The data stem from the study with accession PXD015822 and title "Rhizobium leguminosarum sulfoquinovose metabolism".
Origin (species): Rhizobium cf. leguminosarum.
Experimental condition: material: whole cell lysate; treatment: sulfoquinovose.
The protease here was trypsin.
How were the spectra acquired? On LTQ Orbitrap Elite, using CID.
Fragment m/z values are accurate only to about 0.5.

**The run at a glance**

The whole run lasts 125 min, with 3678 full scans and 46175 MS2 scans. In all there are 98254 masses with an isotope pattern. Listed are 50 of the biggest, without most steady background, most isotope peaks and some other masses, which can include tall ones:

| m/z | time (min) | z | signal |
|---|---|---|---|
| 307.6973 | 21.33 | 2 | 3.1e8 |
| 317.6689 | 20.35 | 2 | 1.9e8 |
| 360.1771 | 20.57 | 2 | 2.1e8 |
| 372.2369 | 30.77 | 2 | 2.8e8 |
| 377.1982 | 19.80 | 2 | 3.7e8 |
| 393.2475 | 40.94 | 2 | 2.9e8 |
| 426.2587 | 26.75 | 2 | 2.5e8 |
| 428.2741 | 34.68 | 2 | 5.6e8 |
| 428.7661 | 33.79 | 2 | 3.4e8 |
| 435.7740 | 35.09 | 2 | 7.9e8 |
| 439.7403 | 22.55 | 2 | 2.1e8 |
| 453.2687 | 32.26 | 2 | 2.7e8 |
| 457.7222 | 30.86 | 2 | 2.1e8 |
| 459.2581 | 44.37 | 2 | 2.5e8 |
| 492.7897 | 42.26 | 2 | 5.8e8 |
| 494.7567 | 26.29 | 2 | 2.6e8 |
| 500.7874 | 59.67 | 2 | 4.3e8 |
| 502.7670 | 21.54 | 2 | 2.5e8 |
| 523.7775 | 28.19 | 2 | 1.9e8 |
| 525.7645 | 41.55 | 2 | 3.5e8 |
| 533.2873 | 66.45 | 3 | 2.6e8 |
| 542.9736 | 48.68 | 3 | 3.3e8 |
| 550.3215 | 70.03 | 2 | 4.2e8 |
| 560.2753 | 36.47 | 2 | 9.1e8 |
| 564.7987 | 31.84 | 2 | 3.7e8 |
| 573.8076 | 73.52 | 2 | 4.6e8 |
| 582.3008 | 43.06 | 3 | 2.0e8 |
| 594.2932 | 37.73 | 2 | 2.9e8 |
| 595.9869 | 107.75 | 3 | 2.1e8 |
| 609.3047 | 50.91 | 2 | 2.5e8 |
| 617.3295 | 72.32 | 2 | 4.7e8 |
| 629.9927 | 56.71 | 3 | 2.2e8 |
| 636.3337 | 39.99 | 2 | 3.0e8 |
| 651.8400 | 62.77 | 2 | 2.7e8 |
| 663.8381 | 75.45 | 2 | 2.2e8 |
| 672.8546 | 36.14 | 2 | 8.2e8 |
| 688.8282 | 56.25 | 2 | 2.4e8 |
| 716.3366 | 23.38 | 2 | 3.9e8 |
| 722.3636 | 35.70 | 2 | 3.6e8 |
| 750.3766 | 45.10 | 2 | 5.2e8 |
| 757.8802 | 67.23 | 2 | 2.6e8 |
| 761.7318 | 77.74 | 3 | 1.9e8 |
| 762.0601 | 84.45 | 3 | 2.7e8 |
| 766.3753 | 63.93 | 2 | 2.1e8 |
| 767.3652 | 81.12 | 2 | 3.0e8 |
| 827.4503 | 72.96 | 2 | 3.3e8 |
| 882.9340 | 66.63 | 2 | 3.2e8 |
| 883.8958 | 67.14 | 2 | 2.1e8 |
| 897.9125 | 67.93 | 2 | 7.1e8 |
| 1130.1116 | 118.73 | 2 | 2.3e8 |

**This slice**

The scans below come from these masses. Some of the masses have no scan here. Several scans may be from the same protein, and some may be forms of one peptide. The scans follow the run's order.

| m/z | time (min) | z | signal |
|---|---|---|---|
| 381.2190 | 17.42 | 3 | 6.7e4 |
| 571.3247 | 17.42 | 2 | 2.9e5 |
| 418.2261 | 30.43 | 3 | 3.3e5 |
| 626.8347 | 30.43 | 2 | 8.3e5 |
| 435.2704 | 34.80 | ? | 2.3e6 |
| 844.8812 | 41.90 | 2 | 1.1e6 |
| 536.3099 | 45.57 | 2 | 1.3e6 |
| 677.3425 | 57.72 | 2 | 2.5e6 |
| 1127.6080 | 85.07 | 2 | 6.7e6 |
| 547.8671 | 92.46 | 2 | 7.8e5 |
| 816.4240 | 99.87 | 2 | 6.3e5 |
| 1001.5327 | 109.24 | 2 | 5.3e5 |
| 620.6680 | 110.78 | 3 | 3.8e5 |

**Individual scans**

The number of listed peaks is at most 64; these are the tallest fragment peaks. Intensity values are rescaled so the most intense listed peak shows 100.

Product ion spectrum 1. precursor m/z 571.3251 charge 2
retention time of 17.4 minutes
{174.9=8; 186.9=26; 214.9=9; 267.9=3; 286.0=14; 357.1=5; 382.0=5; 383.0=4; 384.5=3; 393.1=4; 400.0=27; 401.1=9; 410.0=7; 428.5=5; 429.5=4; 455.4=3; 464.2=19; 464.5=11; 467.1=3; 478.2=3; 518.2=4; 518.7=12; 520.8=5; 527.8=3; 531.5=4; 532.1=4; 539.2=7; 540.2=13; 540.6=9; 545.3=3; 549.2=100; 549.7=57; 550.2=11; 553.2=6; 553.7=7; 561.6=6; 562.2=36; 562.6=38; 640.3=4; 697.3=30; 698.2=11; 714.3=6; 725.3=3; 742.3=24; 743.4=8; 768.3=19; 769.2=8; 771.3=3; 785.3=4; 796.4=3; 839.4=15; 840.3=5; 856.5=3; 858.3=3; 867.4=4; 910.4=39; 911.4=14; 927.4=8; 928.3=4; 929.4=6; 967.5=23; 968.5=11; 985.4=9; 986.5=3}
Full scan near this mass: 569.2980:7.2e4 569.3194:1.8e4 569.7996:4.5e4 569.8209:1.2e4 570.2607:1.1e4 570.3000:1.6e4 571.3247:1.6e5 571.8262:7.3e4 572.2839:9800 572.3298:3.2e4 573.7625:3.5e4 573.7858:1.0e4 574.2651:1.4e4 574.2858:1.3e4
Candidates:
#1 TIAAAGTRPQR: 0.99
From: Urease accessory protein UreD (ureD, A0A7Y2W7V9, Rhizobium laguerreae)
Fragment annotation: y1 (174.9); y3 (400.0); y7 (785.3); y7++ (393.1); y9 (927.4); y9++ (464.2); y10++ (520.8); b2 (214.9); b3 (286.0); b4 (357.1); b8 (742.3); b9 (839.4); b10 (967.5); y3-H2O (382.0); y4-NH3 (539.2); y5-NH3 (640.3); y6-NH3 (697.3); y7-NH3 (768.3); y9-NH3 (910.4); b5-H2O (410.0); b6-H2O (467.1); b8-NH3 (725.3); a2 (186.9); parent-H2O++ (562.6); y3 isotope (401.1); y6-NH3 isotope (698.2); b8 isotope (743.4); y7-NH3 isotope (769.2); b9 isotope (840.3); y9-NH3 isotope (911.4); y9 isotope (928.3); b10 isotope (968.5)

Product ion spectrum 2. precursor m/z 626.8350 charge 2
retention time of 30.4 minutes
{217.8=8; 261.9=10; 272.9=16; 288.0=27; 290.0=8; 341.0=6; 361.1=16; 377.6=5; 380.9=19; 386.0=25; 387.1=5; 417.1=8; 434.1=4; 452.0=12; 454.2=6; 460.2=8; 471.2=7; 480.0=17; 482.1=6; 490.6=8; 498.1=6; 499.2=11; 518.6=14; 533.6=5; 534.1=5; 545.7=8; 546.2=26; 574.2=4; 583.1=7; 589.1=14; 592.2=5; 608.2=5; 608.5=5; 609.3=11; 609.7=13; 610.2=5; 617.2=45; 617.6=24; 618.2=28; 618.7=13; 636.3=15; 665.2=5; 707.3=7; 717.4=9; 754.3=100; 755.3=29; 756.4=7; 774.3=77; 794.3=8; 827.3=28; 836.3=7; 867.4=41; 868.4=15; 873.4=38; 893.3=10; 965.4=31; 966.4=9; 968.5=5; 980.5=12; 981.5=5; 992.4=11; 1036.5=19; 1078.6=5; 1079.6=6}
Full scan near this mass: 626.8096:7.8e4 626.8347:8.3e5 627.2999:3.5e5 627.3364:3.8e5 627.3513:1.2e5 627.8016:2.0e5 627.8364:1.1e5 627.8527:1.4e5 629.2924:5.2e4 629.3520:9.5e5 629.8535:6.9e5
Candidates:
#1 SGQLIHAEELR: 0.99
From: Urease accessory protein UreD (ureD, A0A7Y2W7V9, Rhizobium laguerreae)
Fragment annotation: y2 (288.0); y3 (417.1); y4 (546.2); y5 (617.2); y6 (754.3); y6++ (377.6); y7 (867.4); y7++ (434.1); y8 (980.5); y8++ (490.6); b3 (272.9); b4 (386.0); b5 (499.2); b6 (636.3); b7 (707.3); b8 (836.3); b9 (965.4); b10 (1078.6); y10-H2O++ (574.2); a5 (471.2); a6 (608.2); parent-H2O++ (617.6); b4 isotope (387.1); y6 isotope (755.3); y7 isotope (868.4); b9 isotope (966.4); y8 isotope (981.5)

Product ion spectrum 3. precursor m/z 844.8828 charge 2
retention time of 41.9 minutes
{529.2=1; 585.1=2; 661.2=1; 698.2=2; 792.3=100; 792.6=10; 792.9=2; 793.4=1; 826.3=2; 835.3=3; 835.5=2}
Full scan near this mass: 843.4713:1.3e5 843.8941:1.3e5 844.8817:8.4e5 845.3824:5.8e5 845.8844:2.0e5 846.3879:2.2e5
Candidates: unidentified

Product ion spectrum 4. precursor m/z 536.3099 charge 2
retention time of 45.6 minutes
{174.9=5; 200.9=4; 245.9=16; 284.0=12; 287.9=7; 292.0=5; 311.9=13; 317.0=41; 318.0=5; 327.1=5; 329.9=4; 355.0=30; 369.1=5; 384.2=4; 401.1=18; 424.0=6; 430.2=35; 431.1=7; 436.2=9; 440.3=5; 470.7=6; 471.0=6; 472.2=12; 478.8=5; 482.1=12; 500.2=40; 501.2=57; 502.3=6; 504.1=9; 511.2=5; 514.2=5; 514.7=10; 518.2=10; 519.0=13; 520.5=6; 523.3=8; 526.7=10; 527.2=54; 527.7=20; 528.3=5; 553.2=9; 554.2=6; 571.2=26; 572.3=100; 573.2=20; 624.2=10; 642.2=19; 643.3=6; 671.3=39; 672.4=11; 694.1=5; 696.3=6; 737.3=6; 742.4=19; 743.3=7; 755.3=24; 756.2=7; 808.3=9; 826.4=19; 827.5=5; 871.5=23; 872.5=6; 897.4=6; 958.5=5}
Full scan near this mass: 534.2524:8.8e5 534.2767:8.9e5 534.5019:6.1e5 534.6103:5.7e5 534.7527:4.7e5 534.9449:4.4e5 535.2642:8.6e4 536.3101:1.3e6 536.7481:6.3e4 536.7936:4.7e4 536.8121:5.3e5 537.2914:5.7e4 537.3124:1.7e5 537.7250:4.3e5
Candidates:
#1 LSEAVAALAAR: 0.99
From: Urease accessory protein UreD (ureD, A0A7Y2W7V9, Rhizobium laguerreae)
Fragment annotation: y1 (174.9); y2 (245.9); y3 (317.0); y4 (430.2); y5 (501.2); y6 (572.3); y7 (671.3); y8 (742.4); y9 (871.5); y9++ (436.2); y10 (958.5); b2 (200.9); b4 (401.1); b5 (500.2); b6 (571.2); b7 (642.2); b8 (755.3); b9 (826.4); b10 (897.4); b5-H2O (482.1); b6-H2O (553.2); b7-H2O (624.2); b8-H2O (737.3); b9-H2O (808.3); a5 (472.2); parent-H2O++ (527.2); y4 isotope (431.1); y5 isotope (502.3); y6 isotope (573.2); b7 isotope (643.3); y7 isotope (672.4); y8 isotope (743.3); b8 isotope (756.2); b9 isotope (827.5); y9 isotope (872.5)

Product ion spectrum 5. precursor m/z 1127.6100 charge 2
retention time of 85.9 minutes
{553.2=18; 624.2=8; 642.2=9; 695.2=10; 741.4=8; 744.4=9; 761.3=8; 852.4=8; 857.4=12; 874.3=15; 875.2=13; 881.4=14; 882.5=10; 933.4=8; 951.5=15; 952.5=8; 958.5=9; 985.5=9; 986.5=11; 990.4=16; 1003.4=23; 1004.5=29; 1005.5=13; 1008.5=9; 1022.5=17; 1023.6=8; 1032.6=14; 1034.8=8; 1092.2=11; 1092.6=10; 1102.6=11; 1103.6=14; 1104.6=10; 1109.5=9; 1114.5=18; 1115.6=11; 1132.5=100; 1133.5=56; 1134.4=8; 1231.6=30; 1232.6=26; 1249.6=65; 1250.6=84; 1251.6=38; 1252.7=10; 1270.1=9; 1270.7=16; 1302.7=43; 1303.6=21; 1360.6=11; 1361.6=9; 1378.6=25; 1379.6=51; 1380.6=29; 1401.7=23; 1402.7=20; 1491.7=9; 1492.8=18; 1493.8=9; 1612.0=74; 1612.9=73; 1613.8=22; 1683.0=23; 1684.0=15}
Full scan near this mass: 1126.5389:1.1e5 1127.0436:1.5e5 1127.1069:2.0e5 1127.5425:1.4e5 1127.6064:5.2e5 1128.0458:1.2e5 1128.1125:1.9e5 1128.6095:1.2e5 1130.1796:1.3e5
Candidates: no reliable match

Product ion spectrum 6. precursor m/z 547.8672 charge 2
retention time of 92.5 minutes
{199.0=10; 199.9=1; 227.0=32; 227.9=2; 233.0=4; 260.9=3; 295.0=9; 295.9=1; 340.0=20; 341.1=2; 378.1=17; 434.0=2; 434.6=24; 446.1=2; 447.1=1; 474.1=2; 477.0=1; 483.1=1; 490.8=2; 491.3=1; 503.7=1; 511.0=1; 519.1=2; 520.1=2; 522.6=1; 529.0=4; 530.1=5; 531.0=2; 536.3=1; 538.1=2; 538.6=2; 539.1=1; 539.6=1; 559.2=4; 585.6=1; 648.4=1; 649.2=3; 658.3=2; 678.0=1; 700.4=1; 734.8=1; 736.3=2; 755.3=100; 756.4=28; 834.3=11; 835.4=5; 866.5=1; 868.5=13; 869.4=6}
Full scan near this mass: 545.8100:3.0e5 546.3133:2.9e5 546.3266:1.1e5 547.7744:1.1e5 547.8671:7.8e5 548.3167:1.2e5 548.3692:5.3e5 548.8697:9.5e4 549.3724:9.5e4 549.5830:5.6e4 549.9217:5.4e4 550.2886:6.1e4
Candidates:
#1 ILIPVISALR: 0.99
From: Urease accessory protein UreD (ureD, A0A7Y2W7V9, Rhizobium laguerreae)
Fragment annotation: y4 (446.1); y5 (559.2); y7 (755.3); y7++ (378.1); y8 (868.5); y8++ (434.6); b2 (227.0); b3 (340.0); b6 (649.2); a2 (199.0); y7 isotope (756.4); y8 isotope (869.4)

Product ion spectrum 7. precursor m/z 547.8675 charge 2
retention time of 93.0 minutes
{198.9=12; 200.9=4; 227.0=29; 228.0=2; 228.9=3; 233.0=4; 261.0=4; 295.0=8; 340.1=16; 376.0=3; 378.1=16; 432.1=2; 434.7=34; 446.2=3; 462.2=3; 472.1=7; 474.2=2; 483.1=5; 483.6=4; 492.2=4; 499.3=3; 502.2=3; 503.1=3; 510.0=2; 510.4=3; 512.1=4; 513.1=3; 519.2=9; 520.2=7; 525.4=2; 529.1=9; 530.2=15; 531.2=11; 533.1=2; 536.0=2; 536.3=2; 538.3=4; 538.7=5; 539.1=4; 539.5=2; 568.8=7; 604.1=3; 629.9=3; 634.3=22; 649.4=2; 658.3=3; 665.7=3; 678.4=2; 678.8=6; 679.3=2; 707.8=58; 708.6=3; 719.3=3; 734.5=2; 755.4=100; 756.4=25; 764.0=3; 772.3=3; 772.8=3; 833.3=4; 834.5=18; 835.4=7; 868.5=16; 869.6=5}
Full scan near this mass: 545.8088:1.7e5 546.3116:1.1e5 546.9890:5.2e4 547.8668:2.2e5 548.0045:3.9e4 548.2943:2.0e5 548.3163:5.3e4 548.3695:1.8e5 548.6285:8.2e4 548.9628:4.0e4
The same precursor as scan 6. Shared peaks include scan 6's b2, b3, b6, y4, y7, y7++, y8 and y8++.
Candidates:
#1 ILIPVISALR: 0.95
From: Urease accessory protein UreD (ureD, A0A7Y2W7V9, Rhizobium laguerreae)
Fragment annotation: y4 (446.2); y6 (658.3); y7 (755.4); y7++ (378.1); y8 (868.5); y8++ (434.7); b2 (227.0); b3 (340.1); b5 (536.3); b6 (649.4); a2 (198.9); y7 isotope (756.4); y8 isotope (869.6)

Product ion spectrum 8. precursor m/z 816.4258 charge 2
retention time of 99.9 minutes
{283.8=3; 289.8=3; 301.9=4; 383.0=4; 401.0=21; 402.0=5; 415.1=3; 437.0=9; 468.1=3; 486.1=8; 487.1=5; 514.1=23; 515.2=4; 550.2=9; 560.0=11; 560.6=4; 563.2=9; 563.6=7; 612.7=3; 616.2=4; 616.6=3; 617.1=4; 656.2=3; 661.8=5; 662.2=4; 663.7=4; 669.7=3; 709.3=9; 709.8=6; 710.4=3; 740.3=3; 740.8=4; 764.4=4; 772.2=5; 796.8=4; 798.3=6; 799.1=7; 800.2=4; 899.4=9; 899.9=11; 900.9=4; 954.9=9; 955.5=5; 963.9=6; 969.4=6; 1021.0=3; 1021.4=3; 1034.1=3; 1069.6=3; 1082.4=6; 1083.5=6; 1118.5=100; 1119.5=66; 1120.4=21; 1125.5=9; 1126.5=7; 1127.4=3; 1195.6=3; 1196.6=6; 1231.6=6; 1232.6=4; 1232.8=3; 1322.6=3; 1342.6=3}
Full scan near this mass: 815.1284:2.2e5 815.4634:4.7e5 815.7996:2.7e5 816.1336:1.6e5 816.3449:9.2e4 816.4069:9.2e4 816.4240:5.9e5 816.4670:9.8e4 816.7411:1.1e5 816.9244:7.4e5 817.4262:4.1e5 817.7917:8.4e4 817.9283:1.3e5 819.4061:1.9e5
Candidates:
#1 VDWLPQETILFDR: 0.99
From: Urease accessory protein UreD (ureD, A0A7Y2W7V9, Rhizobium laguerreae)
Fragment annotation: y3 (437.0); y4 (550.2); y6 (764.4); y8 (1021.4); y9 (1118.5); y9++ (560.0); y10 (1231.6); y10++ (616.2); y11++ (709.3); b3 (401.0); b4 (514.1); b8 (969.4); b9 (1082.4); b10 (1195.6); b11 (1342.6); b3-H2O (383.0); a4 (486.1); b3 isotope (402.0); b4 isotope (515.2); b9 isotope (1083.5); y9 isotope (1119.5); y10 isotope (1232.6)

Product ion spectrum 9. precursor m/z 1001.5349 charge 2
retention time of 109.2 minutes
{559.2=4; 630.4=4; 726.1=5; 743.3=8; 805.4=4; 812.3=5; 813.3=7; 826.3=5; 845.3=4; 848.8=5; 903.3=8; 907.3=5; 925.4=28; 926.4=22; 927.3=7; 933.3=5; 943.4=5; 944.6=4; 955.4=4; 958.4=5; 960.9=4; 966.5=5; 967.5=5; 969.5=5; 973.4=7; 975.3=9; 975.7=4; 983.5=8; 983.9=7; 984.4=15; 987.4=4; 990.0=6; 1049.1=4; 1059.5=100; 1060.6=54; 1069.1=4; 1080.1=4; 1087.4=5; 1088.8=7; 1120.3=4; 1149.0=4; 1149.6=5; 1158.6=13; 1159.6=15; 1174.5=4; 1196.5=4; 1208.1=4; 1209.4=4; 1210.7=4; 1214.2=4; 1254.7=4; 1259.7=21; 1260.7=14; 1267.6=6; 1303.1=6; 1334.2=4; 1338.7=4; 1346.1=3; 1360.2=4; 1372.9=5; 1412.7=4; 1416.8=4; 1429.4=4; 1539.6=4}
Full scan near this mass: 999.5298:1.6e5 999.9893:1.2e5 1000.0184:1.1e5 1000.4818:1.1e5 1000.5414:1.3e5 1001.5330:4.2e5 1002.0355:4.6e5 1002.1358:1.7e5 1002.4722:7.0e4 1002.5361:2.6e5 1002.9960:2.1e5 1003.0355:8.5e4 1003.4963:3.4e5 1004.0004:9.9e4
Candidates:
#1 DTSLAAAITVPELFQAAQR: 0.90
From: Cysteine ABC transporter permease (BMW22_22545, A0A1L3ZEI0, Rhizobium leguminosarum)
Fragment annotation: y9 (1059.5); y10 (1158.6); y11 (1259.7); y12 (1372.9); b6 (559.2); b8 (743.3); b10 (943.4); b9-H2O (826.3); b10-H2O (925.4); a13 (1254.7); b10 isotope (944.6); y9 isotope (1060.6); y11 isotope (1260.7)

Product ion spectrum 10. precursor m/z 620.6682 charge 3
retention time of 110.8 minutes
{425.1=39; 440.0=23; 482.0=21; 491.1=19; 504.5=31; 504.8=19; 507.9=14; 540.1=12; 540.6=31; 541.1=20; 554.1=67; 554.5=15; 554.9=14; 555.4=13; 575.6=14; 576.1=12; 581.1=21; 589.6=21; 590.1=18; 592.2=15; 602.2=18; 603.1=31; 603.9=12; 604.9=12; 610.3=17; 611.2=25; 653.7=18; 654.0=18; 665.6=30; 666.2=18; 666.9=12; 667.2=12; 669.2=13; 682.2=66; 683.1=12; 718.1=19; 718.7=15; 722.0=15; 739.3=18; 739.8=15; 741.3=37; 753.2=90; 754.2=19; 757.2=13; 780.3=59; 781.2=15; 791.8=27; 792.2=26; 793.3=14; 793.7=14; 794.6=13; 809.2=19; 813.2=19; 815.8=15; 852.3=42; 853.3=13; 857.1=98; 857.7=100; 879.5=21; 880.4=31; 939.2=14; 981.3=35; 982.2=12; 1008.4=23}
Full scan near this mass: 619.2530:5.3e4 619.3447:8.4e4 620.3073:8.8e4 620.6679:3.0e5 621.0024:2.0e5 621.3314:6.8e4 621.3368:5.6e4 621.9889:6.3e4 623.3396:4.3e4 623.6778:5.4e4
Candidates:
#1 GLKPGDVIVEVAQEFMK: 0.99
From: Probable periplasmic serine endoprotease DegP-like (GUK36_08540, A0A444IKG3, Rhizobium leguminosarum)
Fragment annotation: y3 (425.1); y4 (554.1); y5 (682.2); y6 (753.2); y7 (852.3); y8 (981.3); y8++ (491.1); y9++ (540.6); b8 (780.3); b10 (1008.4); b10++ (504.5); b12++ (589.6); b13++ (653.7); b15++ (791.8); b16++ (857.7); y5 isotope (683.1); y6 isotope (754.2); y7 isotope (853.3); y8 isotope (982.2)

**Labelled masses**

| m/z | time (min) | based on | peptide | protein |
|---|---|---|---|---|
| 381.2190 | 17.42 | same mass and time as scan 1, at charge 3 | TIAAAGTRPQR | ureD |
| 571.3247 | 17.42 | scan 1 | TIAAAGTRPQR | ureD |
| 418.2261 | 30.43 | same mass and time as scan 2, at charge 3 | SGQLIHAEELR | ureD |
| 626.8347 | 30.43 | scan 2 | SGQLIHAEELR | ureD |
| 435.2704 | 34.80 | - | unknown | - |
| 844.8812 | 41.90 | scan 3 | unknown | - |
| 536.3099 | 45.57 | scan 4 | LSEAVAALAAR | ureD |
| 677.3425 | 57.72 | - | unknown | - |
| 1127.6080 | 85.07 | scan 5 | unknown | - |
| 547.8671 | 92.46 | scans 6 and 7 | ILIPVISALR | ureD |
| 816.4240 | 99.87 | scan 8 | VDWLPQETILFDR | ureD |
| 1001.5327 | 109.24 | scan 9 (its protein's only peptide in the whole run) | DTSLAAAITVPELFQAAQR | Cysteine ABC transporter permease (A0A1L3ZEI0) (rests on one peptide) |
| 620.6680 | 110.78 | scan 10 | GLKPGDVIVEVAQEFMK | Probable periplasmic serine endoprotease DegP-like (A0A444IKG3) |

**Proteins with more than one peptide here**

- Scans 1, 2, 4, 6, 7 and 8: 5 peptides of Urease accessory protein UreD (ureD, A0A7Y2W7V9, Rhizobium laguerreae). These scans cover residues 2-12, 112-124, 172-193 and 253-262 of its 273 residues.